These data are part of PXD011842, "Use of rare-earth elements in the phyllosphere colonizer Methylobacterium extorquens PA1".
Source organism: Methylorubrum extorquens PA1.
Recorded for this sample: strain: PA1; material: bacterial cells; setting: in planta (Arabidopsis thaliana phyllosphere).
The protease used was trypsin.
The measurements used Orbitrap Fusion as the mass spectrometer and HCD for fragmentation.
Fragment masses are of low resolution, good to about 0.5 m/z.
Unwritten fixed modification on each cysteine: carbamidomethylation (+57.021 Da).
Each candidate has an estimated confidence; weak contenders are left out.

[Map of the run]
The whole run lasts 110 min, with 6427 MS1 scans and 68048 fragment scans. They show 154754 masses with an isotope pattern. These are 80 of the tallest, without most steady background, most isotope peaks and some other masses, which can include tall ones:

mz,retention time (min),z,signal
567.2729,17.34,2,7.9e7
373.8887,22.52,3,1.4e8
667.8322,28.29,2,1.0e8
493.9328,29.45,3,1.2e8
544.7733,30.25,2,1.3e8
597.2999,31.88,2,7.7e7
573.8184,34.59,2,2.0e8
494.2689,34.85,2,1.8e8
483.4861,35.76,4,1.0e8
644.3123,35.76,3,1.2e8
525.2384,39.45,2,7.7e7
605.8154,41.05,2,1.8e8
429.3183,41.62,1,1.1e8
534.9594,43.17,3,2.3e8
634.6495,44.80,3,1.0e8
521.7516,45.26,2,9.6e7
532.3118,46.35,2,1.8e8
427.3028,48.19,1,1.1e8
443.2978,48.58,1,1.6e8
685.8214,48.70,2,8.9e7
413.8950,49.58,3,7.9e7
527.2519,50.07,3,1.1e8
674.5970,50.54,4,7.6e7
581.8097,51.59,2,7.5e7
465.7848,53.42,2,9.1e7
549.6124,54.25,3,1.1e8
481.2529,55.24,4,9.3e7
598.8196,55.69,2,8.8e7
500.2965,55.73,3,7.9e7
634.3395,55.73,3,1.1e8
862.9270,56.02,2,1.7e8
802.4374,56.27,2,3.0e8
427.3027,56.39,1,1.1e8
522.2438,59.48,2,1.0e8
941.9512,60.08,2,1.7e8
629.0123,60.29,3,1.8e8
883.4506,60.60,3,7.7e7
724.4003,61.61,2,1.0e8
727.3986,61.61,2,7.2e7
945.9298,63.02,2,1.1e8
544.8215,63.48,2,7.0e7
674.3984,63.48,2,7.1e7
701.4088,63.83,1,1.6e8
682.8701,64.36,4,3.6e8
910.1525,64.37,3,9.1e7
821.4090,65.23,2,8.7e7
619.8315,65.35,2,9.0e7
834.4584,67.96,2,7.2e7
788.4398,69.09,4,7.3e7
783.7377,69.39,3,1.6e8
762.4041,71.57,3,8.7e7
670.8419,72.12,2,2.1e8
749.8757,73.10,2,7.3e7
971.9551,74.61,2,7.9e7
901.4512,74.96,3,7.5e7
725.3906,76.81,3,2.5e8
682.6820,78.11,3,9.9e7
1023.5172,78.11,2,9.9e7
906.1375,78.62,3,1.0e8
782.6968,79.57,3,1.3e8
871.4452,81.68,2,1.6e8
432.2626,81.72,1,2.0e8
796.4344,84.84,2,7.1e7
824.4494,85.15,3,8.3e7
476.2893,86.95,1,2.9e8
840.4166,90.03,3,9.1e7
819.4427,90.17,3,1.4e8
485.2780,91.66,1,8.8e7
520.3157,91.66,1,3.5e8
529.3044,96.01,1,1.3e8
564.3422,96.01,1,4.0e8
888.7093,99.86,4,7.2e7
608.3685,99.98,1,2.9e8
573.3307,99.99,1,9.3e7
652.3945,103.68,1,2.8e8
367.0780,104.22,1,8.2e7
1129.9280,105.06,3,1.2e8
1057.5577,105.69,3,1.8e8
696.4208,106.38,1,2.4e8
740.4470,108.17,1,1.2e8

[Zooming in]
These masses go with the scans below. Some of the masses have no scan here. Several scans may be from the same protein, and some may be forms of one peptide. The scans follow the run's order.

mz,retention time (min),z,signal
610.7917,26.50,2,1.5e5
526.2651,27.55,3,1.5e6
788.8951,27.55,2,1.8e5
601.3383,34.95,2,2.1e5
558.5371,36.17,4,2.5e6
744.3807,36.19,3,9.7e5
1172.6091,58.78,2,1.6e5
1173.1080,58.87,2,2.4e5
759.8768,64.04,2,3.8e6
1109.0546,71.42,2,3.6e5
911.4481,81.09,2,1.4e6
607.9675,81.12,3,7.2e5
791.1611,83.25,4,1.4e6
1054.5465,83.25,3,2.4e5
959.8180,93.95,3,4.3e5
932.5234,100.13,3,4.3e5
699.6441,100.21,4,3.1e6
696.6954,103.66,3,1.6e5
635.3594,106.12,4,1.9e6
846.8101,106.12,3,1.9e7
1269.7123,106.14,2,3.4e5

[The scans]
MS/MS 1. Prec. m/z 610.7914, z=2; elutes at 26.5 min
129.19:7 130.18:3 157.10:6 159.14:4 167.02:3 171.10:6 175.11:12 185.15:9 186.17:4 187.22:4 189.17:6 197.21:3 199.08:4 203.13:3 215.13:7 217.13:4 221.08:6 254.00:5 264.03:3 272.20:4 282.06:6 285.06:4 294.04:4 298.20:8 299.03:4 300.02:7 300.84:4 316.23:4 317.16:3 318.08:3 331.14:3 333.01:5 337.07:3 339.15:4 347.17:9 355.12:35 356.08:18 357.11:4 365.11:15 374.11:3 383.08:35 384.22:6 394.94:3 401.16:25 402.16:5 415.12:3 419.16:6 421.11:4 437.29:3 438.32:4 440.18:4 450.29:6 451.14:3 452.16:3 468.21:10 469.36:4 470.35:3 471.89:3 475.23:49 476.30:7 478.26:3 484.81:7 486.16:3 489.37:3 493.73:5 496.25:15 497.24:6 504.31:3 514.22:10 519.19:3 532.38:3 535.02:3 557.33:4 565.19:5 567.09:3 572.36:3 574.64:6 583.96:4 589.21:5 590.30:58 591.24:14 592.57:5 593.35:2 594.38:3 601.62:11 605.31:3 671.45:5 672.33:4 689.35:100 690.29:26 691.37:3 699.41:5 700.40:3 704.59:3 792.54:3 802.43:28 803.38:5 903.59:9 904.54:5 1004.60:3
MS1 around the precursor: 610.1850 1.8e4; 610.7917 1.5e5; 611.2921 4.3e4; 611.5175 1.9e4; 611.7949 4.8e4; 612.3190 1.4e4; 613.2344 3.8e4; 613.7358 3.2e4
Proposed peptide: ESTTIVDGAGDR
How sure: very high, 99%
Protein: Chaperonin GroEL (groL, A0AAX3WAC8, Methylorubrum extorquens)
Assigned peaks: 157.10 [y(1)-18]; 175.11 [y(1)]; 189.17 [a(2)]; 199.08 [b(2)-18]; 217.13 [b(2)]; 272.20 [y(2)-18]; 347.17 [y(3)]; 401.16 [b(4)-18 or y(4)-17]; 419.16 [b(4)]; 475.23 [y(5)]; 476.30 [y(5) isotope]; 504.31 [a(5)]; 514.22 [b(5)-18]; 532.38 [b(5)]; 572.36 [y(6)-18]; 590.30 [y(6)]; 591.24 [y(6) isotope]; 601.62 [prec-18^2]; 689.35 [y(7)]; 690.29 [y(7) isotope]; 802.43 [y(8)]; 903.59 [y(9)]; 904.54 [y(9) isotope]; 1004.60 [y(10)]

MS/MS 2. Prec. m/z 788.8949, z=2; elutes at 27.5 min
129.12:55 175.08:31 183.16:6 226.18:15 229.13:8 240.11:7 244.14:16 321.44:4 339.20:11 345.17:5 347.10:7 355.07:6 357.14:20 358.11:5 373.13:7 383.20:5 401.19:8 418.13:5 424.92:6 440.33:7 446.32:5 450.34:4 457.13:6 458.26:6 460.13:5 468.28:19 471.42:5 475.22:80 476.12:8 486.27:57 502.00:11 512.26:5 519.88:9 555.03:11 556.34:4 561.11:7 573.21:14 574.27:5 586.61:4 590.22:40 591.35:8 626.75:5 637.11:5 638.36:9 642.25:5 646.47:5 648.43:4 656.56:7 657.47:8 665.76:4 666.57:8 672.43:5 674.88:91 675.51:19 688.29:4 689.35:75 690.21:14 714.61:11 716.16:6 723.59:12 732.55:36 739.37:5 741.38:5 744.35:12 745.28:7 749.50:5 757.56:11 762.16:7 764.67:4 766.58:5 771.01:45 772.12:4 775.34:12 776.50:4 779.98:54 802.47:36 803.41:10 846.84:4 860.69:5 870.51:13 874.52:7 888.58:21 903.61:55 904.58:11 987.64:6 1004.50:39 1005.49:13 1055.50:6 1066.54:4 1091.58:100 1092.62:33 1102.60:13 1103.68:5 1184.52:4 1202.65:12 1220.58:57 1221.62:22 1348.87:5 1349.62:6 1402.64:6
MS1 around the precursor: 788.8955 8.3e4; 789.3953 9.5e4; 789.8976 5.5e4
Against scan 1, the neutral mass is about 356.21 Da heavier. The peaks in common include that scan's y(1), y(3), y(5), y(6), y(7), y(8), y(9) and y(10). Moved by the same mass: that scan's b(4) to 775.34 (b(7) here), b(5) to 888.58 (b(8) here).
Proposed peptide: IDKESTTIVDGAGDR
How sure: very high, 99%
Protein: Chaperonin GroEL (groL, A0AAX3WAC8, Methylorubrum extorquens)
Assigned peaks: 175.08 [y(1)]; 229.13 [b(2)]; 339.20 [b(3)-18]; 345.17 [y(7)^2]; 347.10 [y(3)]; 357.14 [b(3)]; 358.11 [b(3) isotope]; 401.19 [y(4)-17]; 418.13 [y(4)]; 457.13 [y(5)-18]; 468.28 [b(4)-18]; 475.22 [y(5)]; 476.12 [y(5) isotope]; 486.27 [b(4)]; 556.34 [b(5)-17]; 573.21 [b(5) or y(6)-17]; 590.22 [y(6)]; 591.35 [y(6) isotope]; 674.88 [y(13)^2]; 689.35 [y(7)]; 690.21 [y(7) isotope]; 723.59 [y(14)-18^2]; 732.55 [y(14)^2]; 775.34 [b(7)]; 776.50 [b(7) isotope]; 779.98 [prec-18^2]; 802.47 [y(8)]; 803.41 [y(8) isotope]; 870.51 [b(8)-18]; 888.58 [b(8)]; 903.61 [y(9)]; 904.58 [y(9) isotope]; 987.64 [b(9)]; 1004.50 [y(10)]; 1005.49 [y(10) isotope]; 1091.58 [y(11)]; 1092.62 [y(11) isotope]; 1102.60 [b(10)]; 1103.68 [b(10) isotope]; 1202.65 [a(12) or y(12)-18]; 1220.58 [y(12)]; 1221.62 [y(12) isotope]; 1402.64 [b(14)]

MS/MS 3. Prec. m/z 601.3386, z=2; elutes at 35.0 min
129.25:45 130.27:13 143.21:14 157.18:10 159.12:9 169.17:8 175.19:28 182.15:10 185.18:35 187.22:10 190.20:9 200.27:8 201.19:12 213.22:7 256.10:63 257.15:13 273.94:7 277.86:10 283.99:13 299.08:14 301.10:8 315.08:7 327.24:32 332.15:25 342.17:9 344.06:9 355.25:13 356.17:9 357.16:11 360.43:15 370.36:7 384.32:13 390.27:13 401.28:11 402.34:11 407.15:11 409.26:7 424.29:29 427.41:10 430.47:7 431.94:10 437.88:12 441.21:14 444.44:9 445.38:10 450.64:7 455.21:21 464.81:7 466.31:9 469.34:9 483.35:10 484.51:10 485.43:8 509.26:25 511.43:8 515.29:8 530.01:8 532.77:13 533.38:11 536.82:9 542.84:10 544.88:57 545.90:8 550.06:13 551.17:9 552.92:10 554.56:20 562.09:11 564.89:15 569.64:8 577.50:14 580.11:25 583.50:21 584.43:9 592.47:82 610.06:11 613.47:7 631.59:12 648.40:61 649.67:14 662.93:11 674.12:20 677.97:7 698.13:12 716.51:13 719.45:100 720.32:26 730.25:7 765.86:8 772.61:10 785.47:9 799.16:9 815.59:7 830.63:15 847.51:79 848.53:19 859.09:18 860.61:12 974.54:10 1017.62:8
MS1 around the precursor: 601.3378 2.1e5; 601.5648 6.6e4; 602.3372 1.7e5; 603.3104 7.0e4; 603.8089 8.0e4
Proposed peptide: IAAVKAPGFGDR
How sure: very high, 99%
Protein: Chaperonin GroEL (groL, A0AAX3WAC8, Methylorubrum extorquens)
Assigned peaks: 157.18 [a(2) or y(1)-18]; 175.19 [y(1)]; 185.18 [b(2)]; 256.10 [b(3)]; 327.24 [a(4)]; 355.25 [b(4)]; 360.43 [y(7)^2]; 424.29 [y(8)^2]; 464.81 [y(9)-18^2]; 466.31 [b(5)-17]; 483.35 [b(5)]; 544.88 [y(11)^2]; 592.47 [prec-18^2]; 648.40 [y(6)]; 719.45 [y(7)]; 720.32 [y(7) isotope]; 847.51 [y(8)]; 848.53 [y(8) isotope]; 1017.62 [y(10)]

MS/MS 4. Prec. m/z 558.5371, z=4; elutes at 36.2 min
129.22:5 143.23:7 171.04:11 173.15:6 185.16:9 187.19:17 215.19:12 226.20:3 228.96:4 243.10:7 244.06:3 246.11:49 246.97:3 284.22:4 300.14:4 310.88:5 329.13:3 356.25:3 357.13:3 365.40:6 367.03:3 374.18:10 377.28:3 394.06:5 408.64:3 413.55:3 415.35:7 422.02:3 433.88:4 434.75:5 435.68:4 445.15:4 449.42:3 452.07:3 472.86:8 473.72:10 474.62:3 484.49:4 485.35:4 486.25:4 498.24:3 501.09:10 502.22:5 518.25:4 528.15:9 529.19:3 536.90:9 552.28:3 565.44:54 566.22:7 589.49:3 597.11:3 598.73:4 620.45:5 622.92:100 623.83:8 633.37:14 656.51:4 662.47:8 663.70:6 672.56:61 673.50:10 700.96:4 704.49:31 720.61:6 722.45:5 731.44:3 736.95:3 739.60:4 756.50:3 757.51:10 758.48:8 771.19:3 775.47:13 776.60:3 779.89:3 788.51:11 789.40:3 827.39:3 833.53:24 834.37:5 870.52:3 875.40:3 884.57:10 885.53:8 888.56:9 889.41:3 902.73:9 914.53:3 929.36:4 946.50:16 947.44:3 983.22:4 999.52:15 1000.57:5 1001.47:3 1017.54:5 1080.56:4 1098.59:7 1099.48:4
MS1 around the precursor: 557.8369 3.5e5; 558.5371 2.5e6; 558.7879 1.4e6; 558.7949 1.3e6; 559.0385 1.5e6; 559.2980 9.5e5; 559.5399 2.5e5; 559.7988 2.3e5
Relative to scan 2, the neutral mass is about 654.34 Da heavier. Recurring here: scan 2's b(7) and b(8). Shifted by that mass, divided by the ion's charge: scan 2's y(7)^2 to 672.56 (y(13)^2 here).
Proposed peptide: IDKESTTIVDGAGDRAQIDAR
How sure: very high, 99%
Protein: Chaperonin GroEL (groL, A0AAX3WAC8, Methylorubrum extorquens)
Assigned peaks: 246.11 [y(2)]; 472.86 [y(8)^2]; 536.90 [y(10)^2]; 565.44 [y(11)^2]; 622.92 [y(12)^2]; 672.56 [y(13)^2]; 757.51 [b(7)-18]; 775.47 [b(7)]; 776.60 [b(7) isotope]; 888.56 [b(8)]; 889.41 [b(8) isotope]

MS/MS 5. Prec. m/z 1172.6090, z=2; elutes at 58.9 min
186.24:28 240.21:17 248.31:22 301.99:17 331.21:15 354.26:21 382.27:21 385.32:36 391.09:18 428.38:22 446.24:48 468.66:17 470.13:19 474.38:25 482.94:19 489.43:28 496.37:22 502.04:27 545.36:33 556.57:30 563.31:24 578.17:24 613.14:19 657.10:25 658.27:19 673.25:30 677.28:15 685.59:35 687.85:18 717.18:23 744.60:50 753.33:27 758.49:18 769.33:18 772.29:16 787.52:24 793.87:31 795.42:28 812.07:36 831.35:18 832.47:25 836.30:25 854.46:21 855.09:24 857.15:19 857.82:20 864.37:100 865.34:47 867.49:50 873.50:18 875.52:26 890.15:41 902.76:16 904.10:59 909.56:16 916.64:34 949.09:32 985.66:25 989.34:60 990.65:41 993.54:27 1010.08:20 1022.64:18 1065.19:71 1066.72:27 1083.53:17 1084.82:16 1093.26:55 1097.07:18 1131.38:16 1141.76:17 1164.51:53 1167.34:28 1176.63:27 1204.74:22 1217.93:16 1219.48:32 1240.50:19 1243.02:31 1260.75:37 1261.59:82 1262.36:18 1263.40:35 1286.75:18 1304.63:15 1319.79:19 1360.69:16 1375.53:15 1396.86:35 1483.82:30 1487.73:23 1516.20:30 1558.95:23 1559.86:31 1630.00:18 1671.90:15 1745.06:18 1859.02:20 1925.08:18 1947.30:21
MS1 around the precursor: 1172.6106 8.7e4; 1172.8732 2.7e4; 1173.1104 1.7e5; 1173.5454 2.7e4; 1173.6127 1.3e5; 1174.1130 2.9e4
Proposed peptide: KVTASDAIAQVGTISANGDAEIGR
How sure: very high, 99%
Protein: Chaperonin GroEL (groL, A0AAX3WAC8, Methylorubrum extorquens)
Assigned peaks: 382.27 [b(4)-18]; 474.38 [y(4)]; 545.36 [y(5)]; 673.25 [b(7)]; 717.18 [y(7)]; 744.60 [y(15)^2]; 758.49 [a(8)]; 769.33 [b(8)-17]; 831.35 [y(8)]; 985.66 [b(10)]; 989.34 [y(10)]; 1066.72 [b(11)-18]; 1084.82 [b(11)]; 1141.76 [b(12)]; 1164.51 [prec-17^2]; 1260.75 [y(13)]; 1487.73 [y(15)]; 1558.95 [y(16)]; 1671.90 [y(17)]

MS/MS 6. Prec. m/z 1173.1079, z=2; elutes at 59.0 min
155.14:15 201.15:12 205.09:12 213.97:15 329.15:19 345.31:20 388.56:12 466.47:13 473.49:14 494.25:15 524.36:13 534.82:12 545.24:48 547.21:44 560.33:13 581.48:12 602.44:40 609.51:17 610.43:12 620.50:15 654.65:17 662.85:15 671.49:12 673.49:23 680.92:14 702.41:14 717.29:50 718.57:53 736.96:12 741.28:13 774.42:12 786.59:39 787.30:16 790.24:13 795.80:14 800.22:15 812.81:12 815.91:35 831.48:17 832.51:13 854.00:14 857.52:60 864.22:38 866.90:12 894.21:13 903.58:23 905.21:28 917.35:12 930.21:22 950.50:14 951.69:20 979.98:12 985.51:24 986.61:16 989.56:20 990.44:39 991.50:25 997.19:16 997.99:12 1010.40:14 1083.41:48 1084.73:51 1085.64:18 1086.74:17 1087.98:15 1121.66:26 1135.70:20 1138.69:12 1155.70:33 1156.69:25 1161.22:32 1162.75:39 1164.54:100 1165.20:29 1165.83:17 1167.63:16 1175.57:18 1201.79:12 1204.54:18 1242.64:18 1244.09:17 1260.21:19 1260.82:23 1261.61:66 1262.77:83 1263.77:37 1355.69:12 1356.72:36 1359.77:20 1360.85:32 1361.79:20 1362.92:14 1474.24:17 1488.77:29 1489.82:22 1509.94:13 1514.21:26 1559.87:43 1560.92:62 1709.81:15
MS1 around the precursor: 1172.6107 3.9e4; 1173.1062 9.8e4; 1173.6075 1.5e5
Compared with scan 5, the neutral mass is about 1.00 Da heavier. The peaks in common include scan 5's b(7), b(10), b(11), y(5) and y(7).
Proposed peptide: KVTASDAIAQVGTISAN[Deamidated]GDAEIGR
How sure: high, 85%
Other possibilities: anything else (very low, 15%)
Protein: Chaperonin GroEL (groL, A0AAX3WAC8, Methylorubrum extorquens)
Assigned peaks: 329.15 [b(3)]; 345.31 [y(3)]; 545.24 [y(5)]; 602.44 [b(6)]; 673.49 [b(7)]; 680.92 [y(14)^2]; 717.29 [y(7)]; 786.59 [b(8)]; 857.52 [b(9)]; 903.58 [y(9)]; 930.21 [y(19)^2]; 985.51 [b(10)]; 986.61 [b(10) isotope]; 990.44 [y(10)]; 991.50 [y(10) isotope]; 1084.73 [b(11)]; 1085.64 [b(11) isotope]; 1164.54 [prec-18^2]; 1204.54 [y(12)]; 1242.64 [b(13)]; 1261.61 [y(13)]; 1355.69 [b(14)]; 1360.85 [y(14)]; 1361.79 [y(14) isotope]; 1488.77 [y(15)]; 1489.82 [y(15) isotope]; 1559.87 [y(16)]

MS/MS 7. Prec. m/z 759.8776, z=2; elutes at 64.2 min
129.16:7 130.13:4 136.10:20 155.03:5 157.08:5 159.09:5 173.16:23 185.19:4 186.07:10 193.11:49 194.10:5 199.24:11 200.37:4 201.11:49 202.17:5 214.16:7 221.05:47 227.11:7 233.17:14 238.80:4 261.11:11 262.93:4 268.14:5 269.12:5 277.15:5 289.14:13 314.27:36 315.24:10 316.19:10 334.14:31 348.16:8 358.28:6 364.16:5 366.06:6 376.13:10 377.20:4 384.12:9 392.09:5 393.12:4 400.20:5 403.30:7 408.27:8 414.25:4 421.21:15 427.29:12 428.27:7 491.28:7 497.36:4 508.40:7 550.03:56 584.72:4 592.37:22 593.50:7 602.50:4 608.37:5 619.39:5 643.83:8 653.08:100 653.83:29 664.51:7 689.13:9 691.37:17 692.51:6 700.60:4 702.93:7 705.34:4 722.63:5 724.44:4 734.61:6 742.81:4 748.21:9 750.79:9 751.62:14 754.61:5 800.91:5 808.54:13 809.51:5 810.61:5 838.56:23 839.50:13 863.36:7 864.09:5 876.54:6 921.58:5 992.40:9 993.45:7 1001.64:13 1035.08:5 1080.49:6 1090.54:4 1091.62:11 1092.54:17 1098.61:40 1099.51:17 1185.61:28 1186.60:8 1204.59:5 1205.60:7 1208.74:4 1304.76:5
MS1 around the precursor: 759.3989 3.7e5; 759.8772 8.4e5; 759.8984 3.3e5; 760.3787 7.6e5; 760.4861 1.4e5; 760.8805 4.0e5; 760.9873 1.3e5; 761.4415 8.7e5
Proposed peptide: GYLSPYFVTNTEK
How sure: very high, 99%
Protein: a variant or close relative of Chaperonin GroEL (groL, A0AAX3WAC8, Methylorubrum extorquens)
Assigned peaks: 129.16 [y(1)-18]; 136.10 [immonium Y]; 193.11 [a(2)]; 221.05 [b(2)]; 316.19 [b(3)-18]; 334.14 [b(3)]; 377.20 [y(3)]; 403.30 [b(4)-18]; 421.21 [b(4)]; 491.28 [y(4)]; 550.03 [y(9)^2]; 592.37 [y(5)]; 691.37 [y(6)]; 692.51 [y(6) isotope]; 750.79 [prec-18^2]; 838.56 [y(7)]; 839.50 [y(7) isotope]; 1001.64 [y(8)]; 1080.49 [y(9)-18]; 1098.61 [y(9)]; 1099.51 [y(9) isotope]; 1185.61 [y(10)]; 1186.60 [y(10) isotope]

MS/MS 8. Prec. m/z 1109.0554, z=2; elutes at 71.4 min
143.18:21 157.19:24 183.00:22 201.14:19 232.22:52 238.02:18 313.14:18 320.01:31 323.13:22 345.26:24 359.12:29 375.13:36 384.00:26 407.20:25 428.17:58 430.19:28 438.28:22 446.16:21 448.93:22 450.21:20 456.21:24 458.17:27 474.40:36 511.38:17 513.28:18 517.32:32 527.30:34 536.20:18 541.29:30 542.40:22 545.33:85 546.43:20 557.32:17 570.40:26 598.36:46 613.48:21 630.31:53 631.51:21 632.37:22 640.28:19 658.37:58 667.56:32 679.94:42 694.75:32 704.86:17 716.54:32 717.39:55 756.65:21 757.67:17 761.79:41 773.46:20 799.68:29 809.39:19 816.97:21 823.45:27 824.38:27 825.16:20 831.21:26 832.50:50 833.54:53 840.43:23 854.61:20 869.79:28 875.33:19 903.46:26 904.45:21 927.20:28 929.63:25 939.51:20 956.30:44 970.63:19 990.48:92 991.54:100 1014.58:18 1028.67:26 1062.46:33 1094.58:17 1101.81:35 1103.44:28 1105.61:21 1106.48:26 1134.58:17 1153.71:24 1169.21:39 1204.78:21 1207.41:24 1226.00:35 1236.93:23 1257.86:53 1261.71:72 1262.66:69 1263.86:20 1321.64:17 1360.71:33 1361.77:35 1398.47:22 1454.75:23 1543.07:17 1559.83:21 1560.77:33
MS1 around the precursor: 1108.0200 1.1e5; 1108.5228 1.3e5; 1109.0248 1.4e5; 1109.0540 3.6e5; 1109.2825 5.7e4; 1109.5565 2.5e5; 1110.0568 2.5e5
Against scan 6, this peptide measures about 128.11 Da lighter. The peaks in common include scan 6's y(3), y(7), y(9), y(10), y(12), y(13), y(14) and y(16). Moved by the same mass: that scan's b(3) to 201.14 (b(2) here), b(8) to 658.37 (b(7) here).
Proposed peptide: VTASDAIAQVGTISAN[Deamidated]GDAEIGR
How sure: moderate, 80%
Other possibilities: anything else (very low, 20%)
Protein: Chaperonin GroEL (groL, A0AAX3WAC8, Methylorubrum extorquens), if the peptide is right
Assigned peaks: 157.19 [y(1)-18]; 201.14 [b(2)]; 232.22 [y(2)]; 345.26 [y(3)]; 359.12 [b(4)]; 456.21 [b(5)-18]; 474.40 [y(4)]; 517.32 [a(6)]; 527.30 [b(6)-18]; 545.33 [y(5) or b(6)]; 658.37 [b(7)]; 717.39 [y(7)]; 832.50 [y(8)]; 840.43 [b(9)-17]; 903.46 [y(9)]; 939.51 [b(10)-17]; 990.48 [y(10)]; 1204.78 [y(12)]; 1261.71 [y(13)]; 1262.66 [y(13) isotope]; 1360.71 [y(14)]; 1559.83 [y(16)]

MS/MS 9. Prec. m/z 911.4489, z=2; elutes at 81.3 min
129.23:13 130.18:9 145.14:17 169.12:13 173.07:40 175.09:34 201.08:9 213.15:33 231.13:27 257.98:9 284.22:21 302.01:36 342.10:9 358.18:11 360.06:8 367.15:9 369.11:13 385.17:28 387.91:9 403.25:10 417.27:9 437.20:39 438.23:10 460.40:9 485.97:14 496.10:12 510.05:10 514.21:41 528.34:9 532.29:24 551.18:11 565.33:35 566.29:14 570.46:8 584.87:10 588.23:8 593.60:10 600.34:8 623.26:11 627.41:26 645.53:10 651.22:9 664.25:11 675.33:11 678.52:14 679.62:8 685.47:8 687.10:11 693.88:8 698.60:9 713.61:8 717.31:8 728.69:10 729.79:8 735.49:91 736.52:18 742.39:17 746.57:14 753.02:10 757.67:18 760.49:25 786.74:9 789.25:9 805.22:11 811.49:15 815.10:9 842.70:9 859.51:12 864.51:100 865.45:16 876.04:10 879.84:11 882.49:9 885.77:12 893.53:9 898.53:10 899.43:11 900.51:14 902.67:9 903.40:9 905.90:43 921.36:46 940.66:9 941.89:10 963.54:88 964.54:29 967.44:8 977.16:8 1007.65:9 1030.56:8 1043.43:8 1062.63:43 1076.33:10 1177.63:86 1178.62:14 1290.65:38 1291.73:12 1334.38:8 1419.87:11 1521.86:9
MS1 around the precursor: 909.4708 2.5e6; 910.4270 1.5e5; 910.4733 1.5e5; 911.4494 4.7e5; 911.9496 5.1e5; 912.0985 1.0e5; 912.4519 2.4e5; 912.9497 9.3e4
Proposed peptide: TAETELDVVEGLQFDR
How sure: very high, 99%
Protein: Chaperonin GroEL (groL, A0AAX3WAC8, Methylorubrum extorquens)
Assigned peaks: 145.14 [a(2)]; 173.07 [b(2)]; 175.09 [y(1)]; 284.22 [b(3)-18]; 302.01 [b(3)]; 385.17 [b(4)-18]; 403.25 [b(4)]; 437.20 [y(3)]; 438.23 [y(3) isotope]; 514.21 [b(5)-18]; 532.29 [b(5)]; 565.33 [y(4)]; 566.29 [y(4) isotope]; 627.41 [b(6)-18]; 645.53 [b(6)]; 678.52 [y(5)]; 679.62 [y(5) isotope]; 735.49 [y(6)]; 736.52 [y(6) isotope]; 742.39 [b(7)-18]; 760.49 [b(7)]; 859.51 [b(8)]; 864.51 [y(7)]; 865.45 [y(7) isotope]; 902.67 [prec-18^2]; 963.54 [y(8)]; 964.54 [y(8) isotope]; 1062.63 [y(9)]; 1177.63 [y(10)]; 1178.62 [y(10) isotope]; 1290.65 [y(11)]; 1291.73 [y(11) isotope]; 1419.87 [y(12)]

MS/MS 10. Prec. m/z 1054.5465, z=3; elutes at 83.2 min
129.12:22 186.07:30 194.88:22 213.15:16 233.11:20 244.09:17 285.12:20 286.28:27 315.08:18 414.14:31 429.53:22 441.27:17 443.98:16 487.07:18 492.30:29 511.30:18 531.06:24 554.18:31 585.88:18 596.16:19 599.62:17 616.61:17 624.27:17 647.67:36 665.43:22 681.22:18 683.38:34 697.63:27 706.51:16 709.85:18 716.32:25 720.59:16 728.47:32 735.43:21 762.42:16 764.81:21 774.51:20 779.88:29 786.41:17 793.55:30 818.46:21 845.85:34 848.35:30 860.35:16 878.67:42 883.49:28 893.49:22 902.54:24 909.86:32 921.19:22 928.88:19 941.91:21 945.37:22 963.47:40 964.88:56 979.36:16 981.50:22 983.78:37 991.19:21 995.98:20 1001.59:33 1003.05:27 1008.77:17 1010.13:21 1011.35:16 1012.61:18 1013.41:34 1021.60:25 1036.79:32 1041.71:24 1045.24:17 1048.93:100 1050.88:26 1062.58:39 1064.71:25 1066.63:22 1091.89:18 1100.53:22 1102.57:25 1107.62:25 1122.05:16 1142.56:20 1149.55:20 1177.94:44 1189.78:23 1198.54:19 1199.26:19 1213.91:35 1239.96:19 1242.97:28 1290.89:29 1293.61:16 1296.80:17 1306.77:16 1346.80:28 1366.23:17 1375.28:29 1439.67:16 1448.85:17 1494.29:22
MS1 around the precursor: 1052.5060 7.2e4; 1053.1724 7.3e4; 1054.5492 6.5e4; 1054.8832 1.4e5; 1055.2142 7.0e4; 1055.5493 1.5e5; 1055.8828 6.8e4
Relative to scan 9, the neutral mass is about 1339.73 Da heavier. The peaks in common include that scan's y(6), y(8) and y(9).
Proposed peptide: VGKEGVITVEEAKTAETELDVVEGLQFDR
How sure: very high, 99%
Protein: Chaperonin GroEL (groL, A0AAX3WAC8, Methylorubrum extorquens)
Assigned peaks: 129.12 [a(2)]; 285.12 [b(3)]; 414.14 [b(4)]; 665.43 [b(7)-18]; 683.38 [b(7)]; 735.43 [y(6)]; 793.55 [y(21)^3]; 883.49 [b(9)]; 963.47 [y(8)]; 1012.61 [b(10)]; 1041.71 [b(20)-18^2]; 1048.93 [prec-18^3]; 1050.88 [b(20)^2]; 1062.58 [y(9)]; 1100.53 [b(21)^2]; 1149.55 [b(22)^2]; 1189.78 [y(21)^2]; 1213.91 [b(23)^2]; 1242.97 [b(24)^2]; 1296.80 [y(23)^2]; 1439.67 [y(26)^2]; 1494.29 [b(28)^2 or y(27)-18^2]

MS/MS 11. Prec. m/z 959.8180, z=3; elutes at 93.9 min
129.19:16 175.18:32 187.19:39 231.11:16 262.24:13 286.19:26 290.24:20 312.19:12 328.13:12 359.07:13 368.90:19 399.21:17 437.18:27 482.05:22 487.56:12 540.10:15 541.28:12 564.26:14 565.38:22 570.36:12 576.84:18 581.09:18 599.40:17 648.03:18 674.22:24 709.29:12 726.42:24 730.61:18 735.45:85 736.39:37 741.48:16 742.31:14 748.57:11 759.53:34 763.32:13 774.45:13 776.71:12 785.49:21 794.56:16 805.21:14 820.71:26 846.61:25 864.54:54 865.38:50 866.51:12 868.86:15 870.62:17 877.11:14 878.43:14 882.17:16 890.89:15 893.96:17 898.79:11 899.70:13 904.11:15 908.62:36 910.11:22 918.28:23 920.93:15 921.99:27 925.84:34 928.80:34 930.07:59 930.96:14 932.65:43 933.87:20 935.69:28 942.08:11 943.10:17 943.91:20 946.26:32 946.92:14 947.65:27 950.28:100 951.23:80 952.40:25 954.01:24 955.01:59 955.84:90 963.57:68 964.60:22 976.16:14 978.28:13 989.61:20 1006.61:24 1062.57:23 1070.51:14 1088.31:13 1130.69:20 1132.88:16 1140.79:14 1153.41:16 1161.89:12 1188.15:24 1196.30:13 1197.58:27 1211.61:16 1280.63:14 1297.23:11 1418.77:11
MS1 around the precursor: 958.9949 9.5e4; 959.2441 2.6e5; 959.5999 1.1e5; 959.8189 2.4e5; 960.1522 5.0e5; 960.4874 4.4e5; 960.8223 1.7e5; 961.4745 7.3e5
Compared with scan 10, the neutral mass is about 284.19 Da lighter. The peaks in common include that scan's y(6), y(8) and y(9). Moved by the same mass, divided by the ion's charge: scan 10's b(7) to 399.21 (b(4) here), b(9) to 599.40 (b(6) here), b(20)^2 to 908.62 (b(17)^2 here).
Proposed peptide: EGVITVEEAKTAETELDVVEGLQFDR
How sure: very high, 99%
Protein: Chaperonin GroEL (groL, A0AAX3WAC8, Methylorubrum extorquens)
Assigned peaks: 175.18 [y(1)]; 187.19 [b(2)]; 286.19 [b(3)]; 290.24 [y(2)]; 399.21 [b(4)]; 437.18 [y(3)]; 565.38 [y(4)]; 599.40 [b(6)]; 735.45 [y(6)]; 736.39 [y(6) isotope]; 785.49 [b(15)-18^2]; 794.56 [b(15)^2]; 864.54 [y(7)]; 899.70 [b(17)-18^2]; 908.62 [b(17)^2]; 954.01 [prec-18^3]; 963.57 [y(8)]; 964.60 [y(8) isotope]; 1062.57 [y(9)]

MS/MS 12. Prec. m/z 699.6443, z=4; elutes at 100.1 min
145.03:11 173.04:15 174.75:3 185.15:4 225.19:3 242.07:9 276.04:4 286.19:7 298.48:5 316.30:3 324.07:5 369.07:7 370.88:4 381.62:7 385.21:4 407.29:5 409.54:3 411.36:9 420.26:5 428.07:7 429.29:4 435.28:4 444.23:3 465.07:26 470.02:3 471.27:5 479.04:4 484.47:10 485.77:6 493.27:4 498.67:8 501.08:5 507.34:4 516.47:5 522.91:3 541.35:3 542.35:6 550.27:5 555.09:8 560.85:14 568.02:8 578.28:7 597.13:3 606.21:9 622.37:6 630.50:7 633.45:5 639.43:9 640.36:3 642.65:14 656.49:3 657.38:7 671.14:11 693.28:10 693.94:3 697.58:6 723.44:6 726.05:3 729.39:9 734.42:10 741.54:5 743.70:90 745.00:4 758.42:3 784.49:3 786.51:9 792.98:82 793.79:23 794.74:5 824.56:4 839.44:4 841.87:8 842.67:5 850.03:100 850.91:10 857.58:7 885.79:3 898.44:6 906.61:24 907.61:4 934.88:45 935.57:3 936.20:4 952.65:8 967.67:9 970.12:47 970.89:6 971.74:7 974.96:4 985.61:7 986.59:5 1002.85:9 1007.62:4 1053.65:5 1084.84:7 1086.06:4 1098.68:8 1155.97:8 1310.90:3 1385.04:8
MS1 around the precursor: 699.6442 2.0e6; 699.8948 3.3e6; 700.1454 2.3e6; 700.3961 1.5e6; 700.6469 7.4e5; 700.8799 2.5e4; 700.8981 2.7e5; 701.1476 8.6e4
Proposed peptide: TALQDAASVAGLLVTTEALIAERPKEK
How sure: very high, 99%
Protein: Chaperonin GroEL (groL, A0AAX3WAC8, Methylorubrum extorquens)
Assigned peaks: 145.03 [a(2)]; 173.04 [b(2)]; 276.04 [y(2)]; 286.19 [b(3)]; 606.21 [b(13)^2]; 639.43 [y(5)-18]; 642.65 [y(11)^2]; 657.38 [y(5)]; 671.14 [b(7)]; 693.28 [y(12)^2]; 734.42 [y(13)-18^2]; 743.70 [y(13)^2]; 758.42 [b(8)]; 786.51 [y(6)]; 792.98 [y(14)^2]; 934.88 [y(17)^2]; 970.12 [y(18)^2 or b(20)^2]; 1098.68 [y(21)^2 or b(12)]

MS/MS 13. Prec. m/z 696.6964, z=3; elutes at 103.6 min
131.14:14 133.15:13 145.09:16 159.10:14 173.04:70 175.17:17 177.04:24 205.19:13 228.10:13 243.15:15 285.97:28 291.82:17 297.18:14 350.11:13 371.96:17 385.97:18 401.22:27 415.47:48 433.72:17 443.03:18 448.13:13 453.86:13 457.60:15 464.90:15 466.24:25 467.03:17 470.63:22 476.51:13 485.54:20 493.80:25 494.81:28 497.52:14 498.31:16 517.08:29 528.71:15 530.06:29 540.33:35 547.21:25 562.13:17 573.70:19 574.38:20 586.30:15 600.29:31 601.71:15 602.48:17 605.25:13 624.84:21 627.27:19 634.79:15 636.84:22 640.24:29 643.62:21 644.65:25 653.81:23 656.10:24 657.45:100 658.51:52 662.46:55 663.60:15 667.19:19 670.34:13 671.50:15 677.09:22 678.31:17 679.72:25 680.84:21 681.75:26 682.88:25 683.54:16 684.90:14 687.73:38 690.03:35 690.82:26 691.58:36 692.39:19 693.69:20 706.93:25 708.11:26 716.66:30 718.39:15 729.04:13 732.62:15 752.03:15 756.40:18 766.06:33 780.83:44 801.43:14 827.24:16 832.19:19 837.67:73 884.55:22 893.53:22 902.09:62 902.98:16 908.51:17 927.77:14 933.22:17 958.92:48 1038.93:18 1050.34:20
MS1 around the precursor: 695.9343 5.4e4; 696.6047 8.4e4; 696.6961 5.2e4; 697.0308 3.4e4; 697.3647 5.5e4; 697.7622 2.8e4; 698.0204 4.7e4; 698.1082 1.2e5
Proposed peptide: [Carbamyl]-EIELEDRFENLGAQLLR
How sure: high, 90%
Protein: Chaperonin GroEL (groL, A0AAX3WAC8, Methylorubrum extorquens)
Assigned peaks: 173.04 [b(1)]; 175.17 [y(1)]; 401.22 [y(3)]; 443.03 [y(8)^2]; 464.90 [b(7)^2]; 600.29 [y(5)]; 657.45 [y(6)]; 658.51 [y(6) isotope]; 716.66 [y(12)^2 or b(11)^2]; 780.83 [y(13)^2 or b(13)^2]; 837.67 [y(14)^2]; 884.55 [y(8)]; 902.09 [y(15)^2]; 958.92 [y(16)^2]

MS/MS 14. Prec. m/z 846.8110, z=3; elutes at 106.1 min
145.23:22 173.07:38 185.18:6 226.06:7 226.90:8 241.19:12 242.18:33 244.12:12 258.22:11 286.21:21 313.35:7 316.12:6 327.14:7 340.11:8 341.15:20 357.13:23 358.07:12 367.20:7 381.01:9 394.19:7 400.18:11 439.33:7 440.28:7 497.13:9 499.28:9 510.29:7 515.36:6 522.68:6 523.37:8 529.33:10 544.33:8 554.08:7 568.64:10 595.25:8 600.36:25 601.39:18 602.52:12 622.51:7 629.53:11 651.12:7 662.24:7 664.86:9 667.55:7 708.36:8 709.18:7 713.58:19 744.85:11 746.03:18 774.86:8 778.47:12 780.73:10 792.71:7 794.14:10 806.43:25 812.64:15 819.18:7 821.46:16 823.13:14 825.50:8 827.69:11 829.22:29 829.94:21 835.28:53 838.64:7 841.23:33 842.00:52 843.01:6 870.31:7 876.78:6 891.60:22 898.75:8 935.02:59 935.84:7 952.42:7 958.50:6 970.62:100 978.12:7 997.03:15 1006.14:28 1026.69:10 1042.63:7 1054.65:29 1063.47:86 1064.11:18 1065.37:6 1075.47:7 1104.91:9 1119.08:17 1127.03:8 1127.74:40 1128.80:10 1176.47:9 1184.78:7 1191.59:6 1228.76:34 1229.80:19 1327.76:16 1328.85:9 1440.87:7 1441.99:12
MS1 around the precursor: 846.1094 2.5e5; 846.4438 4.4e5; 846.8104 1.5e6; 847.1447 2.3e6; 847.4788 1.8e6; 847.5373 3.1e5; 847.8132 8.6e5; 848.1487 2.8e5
Relative to scan 12, this peptide measures about 257.14 Da lighter. The peaks in common include that scan's b(2) and b(3). Moved by the same mass, divided by the ion's charge: that scan's y(5) to 400.18 (y(3) here), y(17)^2 to 806.43 (y(15)^2 here).
Proposed peptide: TALQDAASVAGLLVTTEALIAERPK
How sure: very high, 99%
Protein: Chaperonin GroEL (groL, A0AAX3WAC8, Methylorubrum extorquens)
Assigned peaks: 145.23 [a(2)]; 173.07 [b(2)]; 244.12 [y(2)]; 258.22 [a(3)]; 286.21 [b(3)]; 400.18 [y(3)]; 529.33 [y(4) or b(5)]; 600.36 [y(5) or b(6)]; 664.86 [y(12)^2 or y(20)-18^3]; 713.58 [y(6)]; 806.43 [y(15)^2]; 812.64 [b(17)-18^2]; 821.46 [b(17)^2]; 935.02 [y(18)^2]; 1026.69 [y(9)]; 1063.47 [y(21)^2]; 1127.74 [y(10)]; 1128.80 [y(10) isotope]; 1228.76 [y(11)]; 1229.80 [y(11) isotope]; 1327.76 [y(12)]; 1328.85 [y(12) isotope]; 1440.87 [y(13)]

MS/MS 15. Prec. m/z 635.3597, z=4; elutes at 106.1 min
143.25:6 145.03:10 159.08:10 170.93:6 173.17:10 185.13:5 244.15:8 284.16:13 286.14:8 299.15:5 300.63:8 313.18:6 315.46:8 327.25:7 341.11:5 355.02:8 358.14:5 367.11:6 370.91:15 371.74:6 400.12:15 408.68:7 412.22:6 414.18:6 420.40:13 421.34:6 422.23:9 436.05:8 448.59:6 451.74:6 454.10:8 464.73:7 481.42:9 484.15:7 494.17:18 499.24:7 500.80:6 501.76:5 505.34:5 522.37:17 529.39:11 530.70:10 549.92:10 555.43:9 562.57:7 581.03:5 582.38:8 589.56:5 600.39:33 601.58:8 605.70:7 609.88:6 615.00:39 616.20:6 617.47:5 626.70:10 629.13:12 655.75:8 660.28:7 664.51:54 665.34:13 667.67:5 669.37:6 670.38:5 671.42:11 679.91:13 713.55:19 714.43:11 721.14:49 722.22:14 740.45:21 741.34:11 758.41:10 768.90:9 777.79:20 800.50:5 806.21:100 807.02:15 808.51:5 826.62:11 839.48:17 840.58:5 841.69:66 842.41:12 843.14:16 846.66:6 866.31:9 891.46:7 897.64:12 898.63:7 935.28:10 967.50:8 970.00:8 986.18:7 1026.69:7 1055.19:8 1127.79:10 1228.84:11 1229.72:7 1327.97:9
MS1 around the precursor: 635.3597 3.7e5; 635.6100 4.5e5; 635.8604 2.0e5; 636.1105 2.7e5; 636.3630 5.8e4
The same neutral mass as scan 14, in a different charge state and at about the same time. Recurring here: scan 14's b(3), y(2), y(6), y(9), y(10), y(11), y(12) and y(15)^2.
Proposed peptide: TALQDAASVAGLLVTTEALIAERPK
How sure: very high, 99%
Protein: Chaperonin GroEL (groL, A0AAX3WAC8, Methylorubrum extorquens)
Assigned peaks: 173.17 [b(2)]; 244.15 [y(2)]; 286.14 [b(3)]; 529.39 [y(4)]; 549.92 [b(12)^2]; 582.38 [b(6)-18 or y(5)-18]; 600.39 [y(5) or b(6)]; 615.00 [y(11)^2]; 664.51 [y(12)^2]; 671.42 [b(7)]; 713.55 [y(6)]; 721.14 [y(13)^2]; 740.45 [b(8)-18]; 741.34 [b(8)-18 isotope]; 758.41 [b(8)]; 777.79 [y(14)^2]; 806.21 [y(15)^2]; 808.51 [y(7)-18]; 826.62 [y(7)]; 839.48 [b(9)-18]; 840.58 [b(9)-18 isotope]; 841.69 [y(16)^2]; 897.64 [y(8)]; 898.63 [y(8) isotope]; 967.50 [b(11)-18]; 970.00 [y(19)^2 or b(20)^2]; 1026.69 [y(9)]; 1127.79 [y(10)]; 1228.84 [y(11)]; 1229.72 [y(11) isotope]; 1327.97 [y(12)]

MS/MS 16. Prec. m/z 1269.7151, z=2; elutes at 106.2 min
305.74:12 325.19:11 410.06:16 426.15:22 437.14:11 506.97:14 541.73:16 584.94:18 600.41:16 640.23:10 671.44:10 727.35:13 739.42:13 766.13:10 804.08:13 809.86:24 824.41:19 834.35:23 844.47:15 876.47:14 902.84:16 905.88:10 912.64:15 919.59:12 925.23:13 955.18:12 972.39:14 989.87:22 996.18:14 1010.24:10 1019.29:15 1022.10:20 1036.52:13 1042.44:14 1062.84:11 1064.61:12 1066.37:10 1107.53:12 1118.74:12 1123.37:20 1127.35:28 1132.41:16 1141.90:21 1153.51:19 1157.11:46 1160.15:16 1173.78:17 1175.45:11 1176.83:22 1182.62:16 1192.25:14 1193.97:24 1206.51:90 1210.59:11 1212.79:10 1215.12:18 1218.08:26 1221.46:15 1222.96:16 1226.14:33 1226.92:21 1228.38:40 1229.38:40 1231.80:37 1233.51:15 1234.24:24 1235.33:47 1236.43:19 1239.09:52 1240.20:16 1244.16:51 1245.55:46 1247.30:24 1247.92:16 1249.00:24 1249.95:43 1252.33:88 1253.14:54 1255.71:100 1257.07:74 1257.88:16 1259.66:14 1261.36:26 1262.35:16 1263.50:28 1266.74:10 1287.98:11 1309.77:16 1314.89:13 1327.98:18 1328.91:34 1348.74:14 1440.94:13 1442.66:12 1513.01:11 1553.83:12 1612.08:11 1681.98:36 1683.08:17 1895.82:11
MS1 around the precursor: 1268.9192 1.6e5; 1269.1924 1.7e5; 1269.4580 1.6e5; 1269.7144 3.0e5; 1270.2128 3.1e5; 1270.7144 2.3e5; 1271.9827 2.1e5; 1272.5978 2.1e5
Proposed peptide: TALQDAASVAGLLVTTEALIAERPK
How sure: high, 90%
Protein: Chaperonin GroEL (groL, A0AAX3WAC8, Methylorubrum extorquens)
Assigned peaks: 1062.84 [y(21)^2]; 1127.35 [y(10)]; 1228.38 [y(11)]; 1553.83 [y(14)]; 1681.98 [y(16)]; 1683.08 [y(16) isotope]

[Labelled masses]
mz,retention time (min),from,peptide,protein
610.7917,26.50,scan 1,ESTTIVDGAGDR,groL
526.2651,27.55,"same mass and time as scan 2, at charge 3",IDKESTTIVDGAGDR,groL
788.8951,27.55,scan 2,IDKESTTIVDGAGDR,groL
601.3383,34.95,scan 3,IAAVKAPGFGDR,groL
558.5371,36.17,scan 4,IDKESTTIVDGAGDRAQIDAR,groL
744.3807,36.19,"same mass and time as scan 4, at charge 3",IDKESTTIVDGAGDRAQIDAR,groL
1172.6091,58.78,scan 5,KVTASDAIAQVGTISANGDAEIGR,groL
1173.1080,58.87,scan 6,KVTASDAIAQVGTISAN[Deamidated]GDAEIGR,groL
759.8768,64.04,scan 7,GYLSPYFVTNTEK,a variant or close relative of groL
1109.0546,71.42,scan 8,VTASDAIAQVGTISAN[Deamidated]GDAEIGR (uncertain),"groL, if the peptide is right"
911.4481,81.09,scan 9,TAETELDVVEGLQFDR,groL
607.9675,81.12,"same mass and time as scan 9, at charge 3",TAETELDVVEGLQFDR,groL
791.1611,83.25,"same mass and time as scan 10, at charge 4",VGKEGVITVEEAKTAETELDVVEGLQFDR,groL
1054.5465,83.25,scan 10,VGKEGVITVEEAKTAETELDVVEGLQFDR,groL
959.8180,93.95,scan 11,EGVITVEEAKTAETELDVVEGLQFDR,groL
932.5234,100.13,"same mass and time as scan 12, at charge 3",TALQDAASVAGLLVTTEALIAERPKEK,groL
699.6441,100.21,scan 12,TALQDAASVAGLLVTTEALIAERPKEK,groL
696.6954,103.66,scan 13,[Carbamyl]-EIELEDRFENLGAQLLR,groL
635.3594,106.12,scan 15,TALQDAASVAGLLVTTEALIAERPK,groL
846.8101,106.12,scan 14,TALQDAASVAGLLVTTEALIAERPK,groL
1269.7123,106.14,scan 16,TALQDAASVAGLLVTTEALIAERPK,groL

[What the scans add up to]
- Scans 1, 2, 3, 4, 5, 6, 7, 9, 10, 11, 12, 13, 14, 15 and 16: 12 peptides of Chaperonin GroEL (groL, A0AAX3WAC8, Methylorubrum extorquens) or of its close relatives. Scan 8 may belong here too.